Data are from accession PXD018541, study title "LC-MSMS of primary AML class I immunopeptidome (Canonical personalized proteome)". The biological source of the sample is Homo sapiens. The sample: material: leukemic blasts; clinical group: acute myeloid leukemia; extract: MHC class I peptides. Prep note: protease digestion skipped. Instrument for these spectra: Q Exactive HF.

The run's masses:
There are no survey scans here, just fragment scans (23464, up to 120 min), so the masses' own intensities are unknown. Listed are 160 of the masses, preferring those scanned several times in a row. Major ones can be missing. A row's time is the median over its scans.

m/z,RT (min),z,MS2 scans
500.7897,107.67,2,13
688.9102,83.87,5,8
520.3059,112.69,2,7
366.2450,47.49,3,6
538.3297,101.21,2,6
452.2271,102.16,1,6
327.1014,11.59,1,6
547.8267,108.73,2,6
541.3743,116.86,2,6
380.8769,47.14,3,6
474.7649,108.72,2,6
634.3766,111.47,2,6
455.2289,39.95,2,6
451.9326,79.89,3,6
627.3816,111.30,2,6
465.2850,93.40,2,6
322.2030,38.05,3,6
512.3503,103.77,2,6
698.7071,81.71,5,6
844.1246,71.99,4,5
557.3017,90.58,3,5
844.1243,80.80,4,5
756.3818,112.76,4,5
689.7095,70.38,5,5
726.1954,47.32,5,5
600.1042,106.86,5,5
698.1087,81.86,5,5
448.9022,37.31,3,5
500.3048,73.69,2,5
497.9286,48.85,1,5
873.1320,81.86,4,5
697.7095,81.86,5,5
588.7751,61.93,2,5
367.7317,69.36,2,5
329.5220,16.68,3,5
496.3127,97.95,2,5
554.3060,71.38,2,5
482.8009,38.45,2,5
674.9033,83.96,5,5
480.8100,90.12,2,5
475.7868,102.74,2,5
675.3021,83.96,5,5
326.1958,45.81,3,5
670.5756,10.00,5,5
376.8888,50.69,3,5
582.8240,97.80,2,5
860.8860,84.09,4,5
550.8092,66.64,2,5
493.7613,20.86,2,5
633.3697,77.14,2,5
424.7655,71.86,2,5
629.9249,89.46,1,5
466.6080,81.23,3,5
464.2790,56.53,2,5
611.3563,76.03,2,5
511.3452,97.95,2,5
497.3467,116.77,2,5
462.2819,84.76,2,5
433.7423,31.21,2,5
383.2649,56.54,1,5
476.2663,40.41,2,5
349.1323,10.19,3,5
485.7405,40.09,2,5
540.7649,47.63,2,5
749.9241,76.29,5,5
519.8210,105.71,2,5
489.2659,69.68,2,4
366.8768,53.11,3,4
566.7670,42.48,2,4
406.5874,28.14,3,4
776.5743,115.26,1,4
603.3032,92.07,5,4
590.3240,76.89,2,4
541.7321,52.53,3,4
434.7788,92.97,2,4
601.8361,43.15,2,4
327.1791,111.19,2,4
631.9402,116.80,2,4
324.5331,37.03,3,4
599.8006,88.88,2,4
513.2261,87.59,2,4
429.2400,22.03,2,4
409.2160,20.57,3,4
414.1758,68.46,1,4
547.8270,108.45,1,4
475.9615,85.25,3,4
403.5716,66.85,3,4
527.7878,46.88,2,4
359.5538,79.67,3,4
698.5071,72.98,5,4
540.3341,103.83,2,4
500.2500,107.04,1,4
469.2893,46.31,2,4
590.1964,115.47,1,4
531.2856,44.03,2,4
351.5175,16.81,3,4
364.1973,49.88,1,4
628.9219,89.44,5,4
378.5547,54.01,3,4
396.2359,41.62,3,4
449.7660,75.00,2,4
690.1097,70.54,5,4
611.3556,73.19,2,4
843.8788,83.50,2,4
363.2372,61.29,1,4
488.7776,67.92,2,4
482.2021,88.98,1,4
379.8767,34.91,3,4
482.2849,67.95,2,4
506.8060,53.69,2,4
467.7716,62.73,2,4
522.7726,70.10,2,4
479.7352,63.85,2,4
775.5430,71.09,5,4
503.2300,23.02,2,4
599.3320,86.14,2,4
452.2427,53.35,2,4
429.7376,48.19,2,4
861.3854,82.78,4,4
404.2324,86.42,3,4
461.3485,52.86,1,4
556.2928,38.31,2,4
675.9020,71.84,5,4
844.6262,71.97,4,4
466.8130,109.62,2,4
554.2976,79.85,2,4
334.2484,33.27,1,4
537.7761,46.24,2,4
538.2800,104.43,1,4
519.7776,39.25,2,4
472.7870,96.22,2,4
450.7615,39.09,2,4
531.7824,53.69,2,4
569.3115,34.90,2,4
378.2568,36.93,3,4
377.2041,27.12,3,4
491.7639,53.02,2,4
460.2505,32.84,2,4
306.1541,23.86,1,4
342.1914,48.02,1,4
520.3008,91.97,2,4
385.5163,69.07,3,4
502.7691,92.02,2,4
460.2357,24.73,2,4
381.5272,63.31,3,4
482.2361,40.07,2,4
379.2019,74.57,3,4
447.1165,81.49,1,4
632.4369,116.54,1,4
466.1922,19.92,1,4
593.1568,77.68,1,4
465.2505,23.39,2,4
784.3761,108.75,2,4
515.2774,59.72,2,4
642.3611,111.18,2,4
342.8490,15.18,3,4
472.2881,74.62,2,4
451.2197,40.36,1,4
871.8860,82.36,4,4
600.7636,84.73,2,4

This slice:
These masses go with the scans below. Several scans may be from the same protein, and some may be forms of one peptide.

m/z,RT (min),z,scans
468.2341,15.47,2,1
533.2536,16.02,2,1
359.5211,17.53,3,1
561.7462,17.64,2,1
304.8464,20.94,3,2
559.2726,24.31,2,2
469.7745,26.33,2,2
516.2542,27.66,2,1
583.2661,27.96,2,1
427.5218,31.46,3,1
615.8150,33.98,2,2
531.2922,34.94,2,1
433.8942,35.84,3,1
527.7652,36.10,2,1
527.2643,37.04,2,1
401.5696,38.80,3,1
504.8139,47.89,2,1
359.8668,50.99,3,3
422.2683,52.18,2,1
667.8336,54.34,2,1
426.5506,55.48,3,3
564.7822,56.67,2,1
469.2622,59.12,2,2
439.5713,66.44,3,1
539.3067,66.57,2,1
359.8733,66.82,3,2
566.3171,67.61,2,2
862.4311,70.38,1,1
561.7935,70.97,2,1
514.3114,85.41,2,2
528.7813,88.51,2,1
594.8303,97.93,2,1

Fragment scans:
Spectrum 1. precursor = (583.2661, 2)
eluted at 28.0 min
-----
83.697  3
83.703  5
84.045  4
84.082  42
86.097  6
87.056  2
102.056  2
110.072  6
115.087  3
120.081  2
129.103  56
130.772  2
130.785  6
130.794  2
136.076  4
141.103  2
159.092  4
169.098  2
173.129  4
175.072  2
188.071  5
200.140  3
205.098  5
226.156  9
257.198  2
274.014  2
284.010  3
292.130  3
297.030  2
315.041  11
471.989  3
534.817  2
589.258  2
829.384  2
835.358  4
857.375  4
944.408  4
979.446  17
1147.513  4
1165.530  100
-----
Interpreted peaks: 205.098: y1 +W | 292.130: y2 +S | 835.358: y6 | 175.072: b2 +SS | 589.258: b5 +REE | 857.375: b7-NH3 | 944.408: b8-NH3 | 1165.530: precursor | 84.045: imm(E-H2O) | 102.056: imm(E) | 159.092: imm(W)
Sequence: SSREERESW
Assignment confidence: 0.90

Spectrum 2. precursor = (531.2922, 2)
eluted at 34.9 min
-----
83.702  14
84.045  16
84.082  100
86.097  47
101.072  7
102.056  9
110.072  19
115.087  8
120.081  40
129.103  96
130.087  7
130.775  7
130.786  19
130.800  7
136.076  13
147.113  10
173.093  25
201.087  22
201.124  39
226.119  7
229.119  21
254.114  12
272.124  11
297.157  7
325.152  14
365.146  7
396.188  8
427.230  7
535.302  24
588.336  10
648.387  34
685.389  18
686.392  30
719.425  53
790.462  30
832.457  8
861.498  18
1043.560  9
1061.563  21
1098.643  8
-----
Interpreted peaks: 147.113: y1 +K | 535.302: y4 +TRM | 648.387: y5 +L | 719.425: y6 +A | 790.462: y7 +A | 861.498: y8 +A | 201.087: b2 +EA | 272.124: b3 +A | 129.103: y1-H2O | 130.087: y1-NH3 | 254.114: b3-H2O | 325.152: b4-H2O | 396.188: b5-H2O | 102.056: a1 | 173.093: a2 | 84.045: imm(E-H2O) | 84.082: imm(K-NH3) | 86.097: imm(L/I)
Sequence: EAAAALTRMK
Assignment confidence: 0.99

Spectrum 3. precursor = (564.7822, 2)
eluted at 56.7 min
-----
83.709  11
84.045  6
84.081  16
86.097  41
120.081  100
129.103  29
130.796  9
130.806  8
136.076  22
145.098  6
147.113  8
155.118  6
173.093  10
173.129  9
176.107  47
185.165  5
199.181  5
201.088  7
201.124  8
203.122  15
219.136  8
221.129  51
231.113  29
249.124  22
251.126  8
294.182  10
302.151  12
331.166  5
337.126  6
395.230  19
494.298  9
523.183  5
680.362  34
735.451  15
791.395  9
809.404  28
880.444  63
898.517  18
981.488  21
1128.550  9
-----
Interpreted peaks: 147.113: y1 +K | 294.182: y2 +F | 395.230: y3 +T | 494.298: y4 +V | 680.362: y6 +GE | 809.404: y7 +E | 880.444: y8 +A | 981.488: y9 +T | 249.124: b2 +FT | 129.103: y1-H2O | 791.395: y7-H2O | 231.113: b2-H2O | 302.151: b3-H2O | 221.129: a2 | 145.098: int TA-CO | 173.093: int TA | 173.129: int VT-CO | 201.088: int AE | 201.124: int VT | 84.045: imm(E-H2O) | 84.081: imm(K-NH3) | 120.081: imm(F)
Sequence: FTAEGEVTFK
Assignment confidence: 0.99

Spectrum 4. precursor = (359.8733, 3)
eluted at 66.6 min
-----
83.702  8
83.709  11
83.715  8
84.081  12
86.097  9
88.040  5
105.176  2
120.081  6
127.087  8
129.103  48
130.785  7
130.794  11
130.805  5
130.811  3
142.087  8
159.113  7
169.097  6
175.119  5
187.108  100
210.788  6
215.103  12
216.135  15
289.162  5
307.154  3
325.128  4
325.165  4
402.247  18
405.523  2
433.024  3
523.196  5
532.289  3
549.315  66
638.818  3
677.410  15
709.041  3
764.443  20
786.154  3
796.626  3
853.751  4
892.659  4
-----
Interpreted peaks: 175.119: y1 +R | 289.162: y2 +N | 402.247: y3 +L | 549.315: y4 +F | 677.410: y5 +K | 764.443: y6 +S | 215.103: b2 +DV | 532.289: y4-NH3 | 88.040: a1 | 187.108: a2 | 216.135: int SK | 84.081: imm(K-NH3) | 86.097: imm(L/I) | 120.081: imm(F)
Sequence: DVVSKFLNR
Assignment confidence: 0.99

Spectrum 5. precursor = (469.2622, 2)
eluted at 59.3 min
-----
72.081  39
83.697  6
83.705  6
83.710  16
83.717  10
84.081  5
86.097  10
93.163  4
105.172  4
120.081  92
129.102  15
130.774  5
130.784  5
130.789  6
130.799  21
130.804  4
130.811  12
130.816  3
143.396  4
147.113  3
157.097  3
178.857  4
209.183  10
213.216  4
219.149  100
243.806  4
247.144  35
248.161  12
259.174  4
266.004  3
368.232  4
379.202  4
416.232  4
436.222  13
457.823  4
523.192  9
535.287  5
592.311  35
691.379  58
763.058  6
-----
Interpreted peaks: 147.113: y1 +K | 248.161: y2 +T | 379.202: y3 +M | 436.222: y4 +G | 535.287: y5 +V | 592.311: y6 +G | 691.379: y7 +V | 247.144: b2 +FV | 129.102: y1-H2O | 219.149: a2 | 157.097: int VG | 72.081: imm(V) | 84.081: imm(K-NH3) | 120.081: imm(F)
Sequence: FVVGVGMTK
Assignment confidence: 0.99

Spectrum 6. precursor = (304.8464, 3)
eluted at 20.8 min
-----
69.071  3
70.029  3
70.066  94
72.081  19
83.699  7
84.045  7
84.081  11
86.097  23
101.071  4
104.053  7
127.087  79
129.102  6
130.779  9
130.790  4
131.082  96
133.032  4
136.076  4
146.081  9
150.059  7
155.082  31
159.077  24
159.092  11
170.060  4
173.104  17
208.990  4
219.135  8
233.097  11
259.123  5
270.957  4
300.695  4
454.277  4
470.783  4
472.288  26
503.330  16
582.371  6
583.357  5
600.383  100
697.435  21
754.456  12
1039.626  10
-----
Interpreted peaks: 503.330: y4 | 600.383: y5 +P | 300.695: y5(2+) | 697.435: y6 +P | 754.456: y7 +G | 159.077: b2 +SA | 129.102: y1-H2O | 582.371: y5-H2O | 583.357: y5-NH3 | 131.082: a2 | 127.087: int GP-CO | 155.082: int GP | 454.277: int PSLR | 70.066: imm(P) | 84.081: imm(K-NH3) | 86.097: imm(L/I)
Sequence: SAGPPSLRK
Assignment confidence: 0.99

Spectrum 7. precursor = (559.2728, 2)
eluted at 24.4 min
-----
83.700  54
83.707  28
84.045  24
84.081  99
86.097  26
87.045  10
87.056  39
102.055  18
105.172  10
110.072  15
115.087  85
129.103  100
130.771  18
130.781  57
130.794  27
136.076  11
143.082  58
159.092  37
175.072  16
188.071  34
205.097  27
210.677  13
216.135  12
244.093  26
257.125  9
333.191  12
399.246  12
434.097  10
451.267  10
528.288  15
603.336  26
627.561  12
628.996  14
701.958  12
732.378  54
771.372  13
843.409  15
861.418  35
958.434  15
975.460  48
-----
Interpreted peaks: 205.097: y1 +W | 333.191: y2 +K | 603.336: y4 +NR | 732.378: y5 +E | 861.418: y6 +E | 975.460: y7 +N | 143.082: b2 +AA | 257.125: b3 +N | 843.409: y6-H2O | 958.434: y7-NH3 | 115.087: a2 | 399.246: int NRK | 528.288: int ENRK | 84.045: imm(E-H2O) | 84.081: imm(K-NH3) | 87.056: imm(N) | 102.055: imm(E) | 159.092: imm(W)
Sequence: AANEENRKW
Assignment confidence: 0.99

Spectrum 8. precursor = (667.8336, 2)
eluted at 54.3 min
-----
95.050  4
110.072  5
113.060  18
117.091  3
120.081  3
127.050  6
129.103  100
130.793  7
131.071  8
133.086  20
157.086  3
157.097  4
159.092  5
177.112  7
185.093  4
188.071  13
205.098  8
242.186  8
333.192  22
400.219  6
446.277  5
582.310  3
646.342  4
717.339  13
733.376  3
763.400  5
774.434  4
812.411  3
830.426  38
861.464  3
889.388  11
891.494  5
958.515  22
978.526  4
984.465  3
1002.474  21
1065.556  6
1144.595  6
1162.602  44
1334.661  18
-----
Interpreted peaks: 205.098: y1 +W | 333.192: y2 +K | 446.277: y3 +I | 763.400: y6 +STE | 891.494: y7 +K | 978.526: y8 +S | 1065.556: y9 +S | 1162.602: y10 +P | 889.388: b9 | 1002.474: b10 +I | 1144.595: y10-H2O | 984.465: b10-H2O | 1334.661: precursor | 400.219: int PSSK | 159.092: imm(W)
Sequence: GDPSSKSTEIKW
Assignment confidence: 0.99

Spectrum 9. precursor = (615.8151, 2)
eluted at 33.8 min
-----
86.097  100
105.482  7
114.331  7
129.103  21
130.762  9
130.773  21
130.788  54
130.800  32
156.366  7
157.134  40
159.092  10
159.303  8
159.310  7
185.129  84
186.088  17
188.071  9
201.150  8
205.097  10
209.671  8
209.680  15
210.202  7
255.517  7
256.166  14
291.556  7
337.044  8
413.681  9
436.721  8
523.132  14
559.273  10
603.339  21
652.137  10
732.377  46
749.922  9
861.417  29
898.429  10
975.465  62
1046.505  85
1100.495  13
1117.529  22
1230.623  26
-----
Compared with scan 7, this peptide measures about 113.08 Da heavier. Shared peaks include scan 7's y1, y4, y5, y6 and y7. Shifted by that mass: scan 7's b2 to 256.166 (b3 here).
Interpreted peaks: 205.097: y1 +W | 603.339: y4 +NRK | 732.377: y5 +E | 861.417: y6 +E | 975.465: y7 +N | 1046.505: y8 +A | 1117.529: y9 +A | 559.273: y9(2+) | 185.129: b2 +IA | 256.166: b3 +A | 898.429: b8 | 1100.495: y9-NH3 | 157.134: a2 | 1230.623: precursor | 186.088: int AN | 86.097: imm(L/I) | 159.092: imm(W)
Sequence: IAANEENRKW
Assignment confidence: 0.99

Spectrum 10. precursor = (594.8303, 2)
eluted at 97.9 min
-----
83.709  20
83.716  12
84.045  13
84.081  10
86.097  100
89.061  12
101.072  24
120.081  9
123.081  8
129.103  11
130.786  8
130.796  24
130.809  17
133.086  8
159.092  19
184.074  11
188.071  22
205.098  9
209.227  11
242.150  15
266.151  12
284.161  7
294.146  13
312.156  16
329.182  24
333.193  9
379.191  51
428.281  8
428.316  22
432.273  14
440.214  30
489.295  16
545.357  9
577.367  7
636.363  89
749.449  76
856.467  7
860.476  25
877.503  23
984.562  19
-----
Interpreted peaks: 205.098: y1 +W | 333.193: y2 +K | 489.295: y3 +R | 636.363: y4 +F | 749.449: y5 +I | 877.503: y6 +Q | 312.156: b3 +(-17.03)-QSL | 440.214: b4 +Q | 856.467: b7 +IFR | 984.562: b8 +K | 860.476: y6-NH3 | 294.146: b3-H2O | 84.045: a1 | 284.161: a3 | 242.150: int LQ | 329.182: int SLQ | 432.273: int FRK | 545.357: int IFRK | 84.081: imm(K-NH3) | 86.097: imm(L/I) | 101.072: imm(Q) | 120.081: imm(F) | 159.092: imm(W)
Sequence: (-17.03)-QSLQIFRKW
Assignment confidence: 0.99

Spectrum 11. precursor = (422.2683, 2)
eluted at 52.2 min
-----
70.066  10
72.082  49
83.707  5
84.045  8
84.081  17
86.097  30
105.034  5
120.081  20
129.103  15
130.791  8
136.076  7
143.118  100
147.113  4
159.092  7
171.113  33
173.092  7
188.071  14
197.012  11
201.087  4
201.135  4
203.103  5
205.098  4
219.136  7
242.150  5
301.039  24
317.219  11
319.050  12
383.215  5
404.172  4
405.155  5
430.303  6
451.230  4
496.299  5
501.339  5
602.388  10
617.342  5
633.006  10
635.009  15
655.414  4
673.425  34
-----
Interpreted peaks: 147.113: y1 +K | 317.219: y3 +GL | 430.303: y4 +L | 501.339: y5 +A | 602.388: y6 +T | 673.425: y7 +A | 171.113: b2 +AV | 242.150: b3 +A | 129.103: y1-H2O | 655.414: y7-H2O | 143.118: a2 | 173.092: int AT | 72.082: imm(V) | 84.081: imm(K-NH3) | 86.097: imm(L/I)
Sequence: AVATALGLK
Assignment confidence: 0.99

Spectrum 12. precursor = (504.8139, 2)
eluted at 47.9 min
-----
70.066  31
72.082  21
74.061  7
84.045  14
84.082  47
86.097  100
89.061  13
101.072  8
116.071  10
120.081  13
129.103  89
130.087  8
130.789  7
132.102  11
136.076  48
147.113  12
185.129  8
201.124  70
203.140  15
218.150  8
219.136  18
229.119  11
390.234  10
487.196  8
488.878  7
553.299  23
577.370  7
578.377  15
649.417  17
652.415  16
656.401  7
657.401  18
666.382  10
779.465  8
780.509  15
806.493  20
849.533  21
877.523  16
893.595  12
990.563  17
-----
Interpreted peaks: 132.102: y1 +L | 203.140: y2 +A | 652.415: y6 | 780.509: y7 +K | 893.595: y8 +I | 229.119: b2 +DI | 806.493: b7 | 877.523: b8 +A | 185.129: y2-H2O | 201.124: a2 | 849.533: a8 | 84.082: imm(K-NH3) | 86.097: imm(L/I)
Sequence: DIKKAHLAL
Assignment confidence: 0.99

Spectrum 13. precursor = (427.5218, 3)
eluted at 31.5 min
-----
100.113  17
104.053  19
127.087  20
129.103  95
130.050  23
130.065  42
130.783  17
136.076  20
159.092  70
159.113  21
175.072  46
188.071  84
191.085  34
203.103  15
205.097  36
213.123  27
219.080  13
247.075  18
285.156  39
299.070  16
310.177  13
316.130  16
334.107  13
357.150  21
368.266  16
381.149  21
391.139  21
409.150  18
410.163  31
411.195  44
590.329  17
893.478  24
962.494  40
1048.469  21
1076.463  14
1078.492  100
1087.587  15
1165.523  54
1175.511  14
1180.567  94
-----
Interpreted peaks: 205.097: y1 +W | 1078.492: y8 | 1165.523: y9 +S | 1076.463: b9 | 175.072: a2 | 1048.469: a9 | 159.092: imm(W)
Sequence: DSSREERESW
Assignment confidence: 0.65

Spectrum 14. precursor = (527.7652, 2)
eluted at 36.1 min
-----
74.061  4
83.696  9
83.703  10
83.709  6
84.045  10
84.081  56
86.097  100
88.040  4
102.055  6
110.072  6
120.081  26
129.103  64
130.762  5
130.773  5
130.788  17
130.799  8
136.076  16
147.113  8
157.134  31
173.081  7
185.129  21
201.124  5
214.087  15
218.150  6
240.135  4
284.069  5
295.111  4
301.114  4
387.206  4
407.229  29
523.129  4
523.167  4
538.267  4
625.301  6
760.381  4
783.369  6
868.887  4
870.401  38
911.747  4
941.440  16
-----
Interpreted peaks: 147.113: y1 +K | 407.229: y3 +PY | 538.267: y4 +M | 625.301: y5 +S | 783.369: y7 +SA | 870.401: y8 +S | 941.440: y9 +A | 185.129: b2 +IA | 129.103: y1-H2O | 157.134: a2 | 84.081: imm(K-NH3) | 86.097: imm(L/I) | 136.076: imm(Y)
Sequence: IASSASMPYK
Assignment confidence: 0.99

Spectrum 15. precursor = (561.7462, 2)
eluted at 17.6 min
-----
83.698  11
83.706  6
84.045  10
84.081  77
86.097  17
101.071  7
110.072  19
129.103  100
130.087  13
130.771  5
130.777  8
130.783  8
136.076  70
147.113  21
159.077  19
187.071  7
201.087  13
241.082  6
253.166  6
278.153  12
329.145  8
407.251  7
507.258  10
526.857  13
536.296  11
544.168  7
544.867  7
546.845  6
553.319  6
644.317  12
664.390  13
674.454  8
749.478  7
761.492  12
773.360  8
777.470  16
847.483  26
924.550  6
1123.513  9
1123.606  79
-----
Interpreted peaks: 147.113: y1 +K | 278.153: y2 +M | 507.258: y4 +TQ | 644.317: y5 +H | 773.360: y6 +E | 187.071: b2 +DA | 129.103: y1-H2O | 130.087: y1-NH3 | 159.077: a2 | 84.045: imm(E-H2O) | 84.081: imm(K-NH3) | 101.071: imm(Q) | 110.072: imm(H) | 136.076: imm(Y)
Sequence: DAYEHTQMK
Assignment confidence: 0.99

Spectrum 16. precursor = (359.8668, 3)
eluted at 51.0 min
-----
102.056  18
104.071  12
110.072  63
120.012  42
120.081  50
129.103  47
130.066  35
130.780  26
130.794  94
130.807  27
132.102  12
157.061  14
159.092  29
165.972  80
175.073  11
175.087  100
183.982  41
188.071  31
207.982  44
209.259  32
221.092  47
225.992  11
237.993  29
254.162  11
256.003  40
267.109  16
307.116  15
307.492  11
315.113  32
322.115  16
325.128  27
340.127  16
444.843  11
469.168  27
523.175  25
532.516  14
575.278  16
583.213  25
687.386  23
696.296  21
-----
Interpreted peaks: no assignments
Sequence: unassigned

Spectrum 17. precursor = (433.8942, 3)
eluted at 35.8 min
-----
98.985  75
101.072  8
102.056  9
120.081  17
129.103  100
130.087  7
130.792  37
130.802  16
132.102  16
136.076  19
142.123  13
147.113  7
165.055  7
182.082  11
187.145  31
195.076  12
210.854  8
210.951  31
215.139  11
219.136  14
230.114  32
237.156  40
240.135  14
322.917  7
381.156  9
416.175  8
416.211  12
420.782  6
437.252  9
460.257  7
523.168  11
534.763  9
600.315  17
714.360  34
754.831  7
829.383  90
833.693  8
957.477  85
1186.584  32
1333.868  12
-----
Interpreted peaks: 182.082: y1 +Y | 437.252: y3 +RV | 600.315: y4 +Y | 714.360: y5 +N | 829.383: y6 +D | 957.477: y7 +K | 1186.584: y9 +TQ | 215.139: b2 +IT | 534.763: y8-NH3(2+) | 187.145: a2 | 101.072: imm(Q) | 136.076: imm(Y)
Sequence: ITQKDNYRVY
Assignment confidence: 0.99

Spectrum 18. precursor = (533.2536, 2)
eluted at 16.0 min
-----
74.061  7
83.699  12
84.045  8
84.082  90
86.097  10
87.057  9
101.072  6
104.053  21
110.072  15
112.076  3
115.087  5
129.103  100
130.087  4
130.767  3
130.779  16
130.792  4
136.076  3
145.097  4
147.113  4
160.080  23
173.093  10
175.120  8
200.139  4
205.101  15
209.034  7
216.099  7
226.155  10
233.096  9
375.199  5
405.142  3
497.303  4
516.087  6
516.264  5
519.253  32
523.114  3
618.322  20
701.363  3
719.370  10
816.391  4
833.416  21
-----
Interpreted peaks: 175.120: y1 +R | 519.253: y4 +SQE | 618.322: y5 +V | 719.370: y6 +T | 833.416: y7 +N | 233.096: b2 +MT | 701.363: y6-H2O | 816.391: y7-NH3 | 205.101: a2 | 74.061: imm(T) | 84.045: imm(E-H2O) | 87.057: imm(N) | 101.072: imm(Q) | 104.053: imm(M)
Sequence: MTNTVSQER
Assignment confidence: 0.99

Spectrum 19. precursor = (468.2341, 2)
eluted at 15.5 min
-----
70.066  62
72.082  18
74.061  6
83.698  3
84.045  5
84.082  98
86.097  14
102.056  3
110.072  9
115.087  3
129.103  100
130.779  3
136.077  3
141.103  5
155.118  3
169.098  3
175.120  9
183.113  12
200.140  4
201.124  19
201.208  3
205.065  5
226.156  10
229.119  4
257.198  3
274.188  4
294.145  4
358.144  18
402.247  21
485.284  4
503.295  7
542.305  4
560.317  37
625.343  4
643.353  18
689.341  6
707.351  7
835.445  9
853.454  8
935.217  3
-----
Interpreted peaks: 175.120: y1 +R | 274.188: y2 +V | 402.247: y4 +GA | 503.295: y5 +T | 560.317: y6 +G | 707.351: y7 +M(+15.99) | 229.119: b2 +EV | 485.284: y5-H2O | 542.305: y6-H2O | 643.353: y7-CH4SO | 689.341: y7-H2O | 358.144: b3-H2O | 102.056: a1 | 201.124: a2 | 72.082: imm(V) | 74.061: imm(T) | 84.045: imm(E-H2O)
Sequence: EVM(+15.99)GTGAVR
Assignment confidence: 0.99

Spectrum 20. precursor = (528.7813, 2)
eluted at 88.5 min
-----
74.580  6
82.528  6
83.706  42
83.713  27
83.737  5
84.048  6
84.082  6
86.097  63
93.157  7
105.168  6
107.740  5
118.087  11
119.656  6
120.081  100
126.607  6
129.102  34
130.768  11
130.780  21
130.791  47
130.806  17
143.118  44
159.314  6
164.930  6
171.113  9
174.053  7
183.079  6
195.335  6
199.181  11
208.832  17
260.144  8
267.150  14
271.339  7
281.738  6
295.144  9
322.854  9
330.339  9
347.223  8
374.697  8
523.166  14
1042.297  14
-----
Interpreted peaks: no assignments
Sequence: unidentified

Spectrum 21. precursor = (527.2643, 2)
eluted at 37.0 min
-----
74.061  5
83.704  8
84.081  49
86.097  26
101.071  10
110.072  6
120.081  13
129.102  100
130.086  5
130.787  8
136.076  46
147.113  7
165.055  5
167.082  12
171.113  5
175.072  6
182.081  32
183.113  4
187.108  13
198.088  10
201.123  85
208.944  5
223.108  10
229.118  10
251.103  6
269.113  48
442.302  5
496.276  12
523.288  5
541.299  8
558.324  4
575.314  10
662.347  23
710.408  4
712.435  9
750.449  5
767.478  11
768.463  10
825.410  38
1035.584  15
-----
Interpreted peaks: 147.113: y1 +K | 575.314: y5 | 662.347: y6 +S | 825.410: y7 +Y | 229.118: b2 +DI | 129.102: y1-H2O | 130.086: y1-NH3 | 201.123: a2 | 84.081: imm(K-NH3) | 86.097: imm(L/I) | 136.076: imm(Y)
Sequence: DIYSNSNLK
Assignment confidence: 0.99

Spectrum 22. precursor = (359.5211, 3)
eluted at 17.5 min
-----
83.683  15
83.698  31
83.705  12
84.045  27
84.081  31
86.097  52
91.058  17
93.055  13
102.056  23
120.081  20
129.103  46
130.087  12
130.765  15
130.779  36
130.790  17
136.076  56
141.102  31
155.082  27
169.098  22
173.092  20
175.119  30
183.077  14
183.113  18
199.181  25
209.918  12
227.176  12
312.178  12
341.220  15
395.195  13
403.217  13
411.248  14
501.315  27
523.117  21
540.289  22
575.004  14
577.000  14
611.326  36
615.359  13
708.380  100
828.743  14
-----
Interpreted peaks: 175.119: y1 +R | 312.178: y2 +H | 411.248: y3 +V | 540.289: y4 +E | 611.326: y5 +A | 708.380: y6 +P | 403.217: y7(2+) +P | 183.077: b2-H2O | 102.056: a1 | 173.092: a2 | 395.195: int PPAE | 84.045: imm(E-H2O)
Sequence: EAAPPAEVHR
Assignment confidence: 0.99

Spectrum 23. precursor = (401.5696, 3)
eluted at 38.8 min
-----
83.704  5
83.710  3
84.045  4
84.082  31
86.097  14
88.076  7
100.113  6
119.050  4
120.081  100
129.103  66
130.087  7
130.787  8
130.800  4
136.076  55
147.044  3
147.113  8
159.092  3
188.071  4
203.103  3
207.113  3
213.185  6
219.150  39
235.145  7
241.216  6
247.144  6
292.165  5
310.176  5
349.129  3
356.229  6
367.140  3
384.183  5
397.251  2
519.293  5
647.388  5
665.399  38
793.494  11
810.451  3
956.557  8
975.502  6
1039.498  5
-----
Interpreted peaks: 147.113: y1 +K | 310.176: y2 +Y | 665.399: y6 | 793.494: y7 +K | 397.251: y7(2+) | 956.557: y8 +Y | 247.144: b2 +FV | 129.103: y1-H2O | 130.087: y1-NH3 | 292.165: y2-H2O | 219.150: a2 | 356.229: int GGKI | 84.082: imm(K-NH3) | 86.097: imm(L/I) | 120.081: imm(F) | 136.076: imm(Y)
Sequence: FVYKGGKIYK
Assignment confidence: 0.99

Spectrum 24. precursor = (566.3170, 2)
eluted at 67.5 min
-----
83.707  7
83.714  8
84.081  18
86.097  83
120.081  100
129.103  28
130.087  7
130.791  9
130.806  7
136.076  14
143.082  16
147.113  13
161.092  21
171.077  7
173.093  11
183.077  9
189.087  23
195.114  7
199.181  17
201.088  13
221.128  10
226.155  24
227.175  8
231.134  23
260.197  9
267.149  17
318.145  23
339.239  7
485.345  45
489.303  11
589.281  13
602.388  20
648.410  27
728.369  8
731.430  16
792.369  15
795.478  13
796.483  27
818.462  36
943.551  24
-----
Interpreted peaks: 147.113: y1 +K | 489.303: y5 | 602.388: y6 +L | 731.430: y7 +E | 818.462: y8 +S | 201.088: b2 +EA | 129.103: y1-H2O | 130.087: y1-NH3 | 183.077: b2-H2O | 173.093: a2 | 84.081: imm(K-NH3) | 86.097: imm(L/I)
Sequence: EALSELATAVK
Assignment confidence: 0.98

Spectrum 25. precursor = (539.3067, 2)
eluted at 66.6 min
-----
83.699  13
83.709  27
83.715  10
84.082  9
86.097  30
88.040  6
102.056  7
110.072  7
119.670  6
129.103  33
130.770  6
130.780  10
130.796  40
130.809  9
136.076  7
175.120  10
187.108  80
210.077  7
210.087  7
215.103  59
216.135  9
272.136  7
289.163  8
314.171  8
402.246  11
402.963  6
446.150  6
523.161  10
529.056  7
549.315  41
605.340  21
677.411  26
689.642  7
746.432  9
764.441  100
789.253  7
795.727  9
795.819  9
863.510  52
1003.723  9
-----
The same neutral mass as scan 4, in a different charge state and at about the same time. The peaks in common include scan 4's b2, y1, y2, y3, y4, y5 and y6.
Interpreted peaks: 175.120: y1 +R | 289.163: y2 +N | 402.246: y3 +L | 549.315: y4 +F | 677.411: y5 +K | 764.441: y6 +S | 863.510: y7 +V | 215.103: b2 +DV | 314.171: b3 +V | 272.136: y2-NH3 | 746.432: y6-H2O | 88.040: a1 | 187.108: a2 | 216.135: int SK | 84.082: imm(K-NH3) | 86.097: imm(L/I)
Sequence: DVVSKFLNR
Assignment confidence: 0.99

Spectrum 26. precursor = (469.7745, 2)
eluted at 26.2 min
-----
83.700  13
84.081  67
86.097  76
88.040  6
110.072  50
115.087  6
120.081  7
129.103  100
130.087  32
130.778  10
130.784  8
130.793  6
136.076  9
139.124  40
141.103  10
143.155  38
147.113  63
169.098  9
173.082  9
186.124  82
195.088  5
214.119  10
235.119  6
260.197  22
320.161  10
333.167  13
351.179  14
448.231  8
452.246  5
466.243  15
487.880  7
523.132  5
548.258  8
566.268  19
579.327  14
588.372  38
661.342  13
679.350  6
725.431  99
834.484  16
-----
Interpreted peaks: 147.113: y1 +K | 260.197: y2 +L | 588.372: y6 | 725.431: y7 +H | 214.119: b2 +NV | 351.179: b3 +H | 566.268: b6 +GGT | 679.350: b7 +I | 129.103: y1-H2O | 130.087: y1-NH3 | 333.167: b3-H2O | 548.258: b6-H2O | 661.342: b7-H2O | 186.124: a2 | 195.088: int HG | 84.081: imm(K-NH3) | 86.097: imm(L/I) | 110.072: imm(H)
Sequence: NVHGGTILK
Assignment confidence: 0.99

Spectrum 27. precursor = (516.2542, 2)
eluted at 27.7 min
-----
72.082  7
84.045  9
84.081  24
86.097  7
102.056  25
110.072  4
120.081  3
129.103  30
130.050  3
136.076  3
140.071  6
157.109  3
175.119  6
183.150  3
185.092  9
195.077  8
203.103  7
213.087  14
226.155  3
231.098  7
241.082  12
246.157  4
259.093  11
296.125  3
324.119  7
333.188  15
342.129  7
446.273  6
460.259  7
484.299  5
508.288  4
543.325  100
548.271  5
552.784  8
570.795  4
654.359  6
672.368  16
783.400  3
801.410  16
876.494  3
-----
Interpreted peaks: 175.119: y1 +R | 246.157: y2 +A | 333.188: y3 +S | 446.273: y4 +L | 543.325: y5 +P | 672.368: y6 +E | 801.410: y7 +E | 231.098: b2 +ET | 157.109: y1-H2O | 654.359: y6-H2O | 783.400: y7-H2O | 213.087: b2-H2O | 342.129: b3-H2O | 102.056: a1 | 203.103: a2 | 241.082: int EE-H2O | 259.093: int EE | 84.045: imm(E-H2O) | 86.097: imm(L/I)
Sequence: ETEEPLSAR
Assignment confidence: 0.99

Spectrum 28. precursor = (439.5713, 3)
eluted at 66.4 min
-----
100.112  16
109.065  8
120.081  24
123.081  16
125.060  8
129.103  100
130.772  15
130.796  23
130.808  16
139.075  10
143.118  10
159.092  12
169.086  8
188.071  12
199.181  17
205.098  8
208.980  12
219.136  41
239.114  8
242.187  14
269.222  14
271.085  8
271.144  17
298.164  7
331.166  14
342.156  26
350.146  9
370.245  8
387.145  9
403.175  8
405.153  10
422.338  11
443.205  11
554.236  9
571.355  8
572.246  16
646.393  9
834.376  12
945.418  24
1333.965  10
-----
Interpreted peaks: 205.098: y1 +W | 342.156: y2 +H | 443.205: y3 +T | 572.246: y4 +E | 834.376: y6 +YV | 646.393: b5 | 554.236: y4-H2O | 945.418: y7-NH3 | 199.181: a2 | 370.245: int LKQ | 159.092: imm(W)
Sequence: ILKQYVETHW
Assignment confidence: 0.99

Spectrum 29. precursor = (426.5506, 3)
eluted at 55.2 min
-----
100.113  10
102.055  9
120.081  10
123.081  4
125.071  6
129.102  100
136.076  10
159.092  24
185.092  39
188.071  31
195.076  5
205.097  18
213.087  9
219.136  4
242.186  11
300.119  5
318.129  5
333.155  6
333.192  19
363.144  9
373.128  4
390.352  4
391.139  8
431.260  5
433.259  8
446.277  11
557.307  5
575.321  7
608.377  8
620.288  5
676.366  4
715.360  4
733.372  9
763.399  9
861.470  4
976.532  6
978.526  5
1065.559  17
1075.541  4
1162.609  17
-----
Against scan 8, this peptide measures about 57.02 Da lighter. Recurring here: that scan's y1, y2, y3, y6, y8, y9 and y10.
Interpreted peaks: 205.097: y1 +W | 333.192: y2 +K | 446.277: y3 +I | 575.321: y4 +E | 676.366: y5 +T | 763.399: y6 +S | 978.526: y8 +SK | 1065.559: y9 +S | 1162.609: y10 +P | 213.087: b2 +DP | 300.119: b3 +S | 557.307: y4-H2O | 195.076: b2-H2O | 185.092: a2 | 242.186: int IK | 318.129: int STE | 102.055: imm(E) | 159.092: imm(W)
Sequence: DPSSKSTEIKW
Assignment confidence: 0.99

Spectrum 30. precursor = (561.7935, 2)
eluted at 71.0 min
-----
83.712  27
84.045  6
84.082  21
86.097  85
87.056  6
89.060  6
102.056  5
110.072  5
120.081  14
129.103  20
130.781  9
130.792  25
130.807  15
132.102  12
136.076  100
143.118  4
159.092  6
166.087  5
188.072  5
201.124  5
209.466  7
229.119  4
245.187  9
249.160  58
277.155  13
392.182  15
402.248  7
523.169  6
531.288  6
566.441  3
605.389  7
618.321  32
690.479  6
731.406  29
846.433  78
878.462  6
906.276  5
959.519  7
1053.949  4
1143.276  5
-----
Interpreted peaks: 132.102: y1 +L | 402.248: y3 +NR | 531.288: y4 +E | 618.321: y5 +S | 731.406: y6 +L | 846.433: y7 +D | 959.519: y8 +L | 277.155: b2 +YL | 392.182: b3 +D | 249.160: a2 | 201.124: int LS | 229.119: int LD | 84.045: imm(E-H2O) | 86.097: imm(L/I) | 87.056: imm(N) | 102.056: imm(E) | 136.076: imm(Y)
Sequence: YLDLSENRL
Assignment confidence: 0.99

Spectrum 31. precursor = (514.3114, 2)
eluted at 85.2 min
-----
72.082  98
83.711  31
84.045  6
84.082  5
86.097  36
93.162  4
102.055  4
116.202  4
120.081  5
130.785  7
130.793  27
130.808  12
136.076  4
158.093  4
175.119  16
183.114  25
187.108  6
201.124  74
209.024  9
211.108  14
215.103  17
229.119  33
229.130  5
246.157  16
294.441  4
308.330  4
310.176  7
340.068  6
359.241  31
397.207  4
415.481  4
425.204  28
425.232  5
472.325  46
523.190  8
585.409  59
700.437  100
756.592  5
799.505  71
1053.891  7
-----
Interpreted peaks: 175.119: y1 +R | 246.157: y2 +A | 359.241: y3 +L | 472.325: y4 +L | 585.409: y5 +L | 700.437: y6 +D | 799.505: y7 +V | 229.119: b2 +EV | 158.093: y1-NH3 | 229.130: y2-NH3 | 211.108: b2-H2O | 310.176: b3-H2O | 425.204: b4-H2O | 102.055: a1 | 201.124: a2 | 187.108: int VD-CO | 215.103: int VD | 72.082: imm(V) | 84.045: imm(E-H2O) | 86.097: imm(L/I)
Sequence: EVVDLLLAR
Assignment confidence: 0.99

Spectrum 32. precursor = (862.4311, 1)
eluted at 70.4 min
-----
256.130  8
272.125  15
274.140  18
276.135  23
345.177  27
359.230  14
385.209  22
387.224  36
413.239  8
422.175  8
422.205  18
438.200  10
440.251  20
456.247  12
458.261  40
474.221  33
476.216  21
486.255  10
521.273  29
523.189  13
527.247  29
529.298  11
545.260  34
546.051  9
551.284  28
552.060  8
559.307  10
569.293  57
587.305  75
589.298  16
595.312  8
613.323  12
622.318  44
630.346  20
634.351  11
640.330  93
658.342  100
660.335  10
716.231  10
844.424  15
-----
Interpreted peaks: 276.135: y2 +AW | 476.216: y4 +AE | 589.298: y5 +I | 660.335: y6 +A | 274.140: b3 +TTA | 387.224: b4 +I | 458.261: b5 +A | 587.305: b6 +E | 658.342: b7 +A | 440.251: b5-H2O | 569.293: b6-H2O | 640.330: b7-H2O | 359.230: a4 | 559.307: a6 | 630.346: a7 | 844.424: precursor-H2O | 272.125: int AEA | 385.209: int AIAE
Sequence: TTAIAEAW
Assignment confidence: 0.99

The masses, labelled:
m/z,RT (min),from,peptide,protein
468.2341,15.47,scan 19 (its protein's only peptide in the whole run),EVM(+15.99)GTGAVR,RNF34 (rests on one peptide)
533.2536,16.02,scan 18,MTNTVSQER,ARID4A
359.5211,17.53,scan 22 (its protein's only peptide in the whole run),EAAPPAEVHR,SSH1 (rests on one peptide)
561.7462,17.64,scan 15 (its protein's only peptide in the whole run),DAYEHTQMK,BCAP29 (rests on one peptide)
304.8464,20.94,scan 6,SAGPPSLRK,ZMYM4
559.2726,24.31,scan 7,AANEENRKW,SH3BGRL
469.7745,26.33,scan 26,NVHGGTILK,ACOT7
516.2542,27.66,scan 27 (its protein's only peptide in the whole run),ETEEPLSAR,GRAMD4 (rests on one peptide)
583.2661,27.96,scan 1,SSREERESW,AGAP2
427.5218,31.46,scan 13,DSSREERESW (uncertain),"AGAP2, if the peptide is right"
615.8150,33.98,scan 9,IAANEENRKW,SH3BGRL
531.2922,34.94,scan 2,EAAAALTRMK,ANKHD1
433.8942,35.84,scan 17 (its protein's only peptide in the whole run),ITQKDNYRVY,NCF4 (rests on one peptide)
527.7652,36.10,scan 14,IASSASMPYK,UBR5
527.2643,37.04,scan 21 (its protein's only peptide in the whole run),DIYSNSNLK,LZTR1 (rests on one peptide)
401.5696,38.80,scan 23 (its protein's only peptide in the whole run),FVYKGGKIYK,GDI1 (or a close relative) (rests on one peptide)
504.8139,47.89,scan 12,DIKKAHLAL,ATRX
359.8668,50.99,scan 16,not assigned,-
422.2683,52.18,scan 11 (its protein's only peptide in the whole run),AVATALGLK,SFXN3 (rests on one peptide)
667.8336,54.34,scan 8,GDPSSKSTEIKW,SET
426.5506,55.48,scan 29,DPSSKSTEIKW,SET
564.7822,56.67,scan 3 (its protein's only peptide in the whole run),FTAEGEVTFK,HSP90B2P (or a close relative) (rests on one peptide)
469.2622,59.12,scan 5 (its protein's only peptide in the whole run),FVVGVGMTK,SCP2 (rests on one peptide)
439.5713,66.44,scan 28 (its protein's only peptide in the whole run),ILKQYVETHW,IPO9 (rests on one peptide)
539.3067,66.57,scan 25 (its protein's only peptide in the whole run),DVVSKFLNR,PPP1CB (rests on one peptide)
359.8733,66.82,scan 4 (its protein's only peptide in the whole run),DVVSKFLNR,PPP1CB (rests on one peptide)
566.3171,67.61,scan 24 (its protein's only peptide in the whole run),EALSELATAVK,C1orf43 (rests on one peptide)
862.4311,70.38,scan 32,TTAIAEAW,TUBA1B (or a close relative)
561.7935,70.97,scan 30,YLDLSENRL,FLII
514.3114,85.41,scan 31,EVVDLLLAR,ANKHD1
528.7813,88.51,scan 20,not assigned,-
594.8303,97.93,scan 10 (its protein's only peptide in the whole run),(-17.03)-QSLQIFRKW,INTS11 (rests on one peptide)

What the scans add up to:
- Scans 2 and 31: 2 peptides of Ankyrin repeat and KH domain-containing protein 1 (ANKHD1, Q8IWZ3). These scans cover residues 185-194 and 1136-1144 of its 2542 residues.
- Scans 7 and 9: 2 peptides of Adapter SH3BGRL (SH3BGRL, O75368). These scans cover residues 39-48 of its 114 residues.
- Scans 8 and 29: 2 peptides of Protein SET (SET, Q01105). These scans cover residues 162-173 of its 290 residues.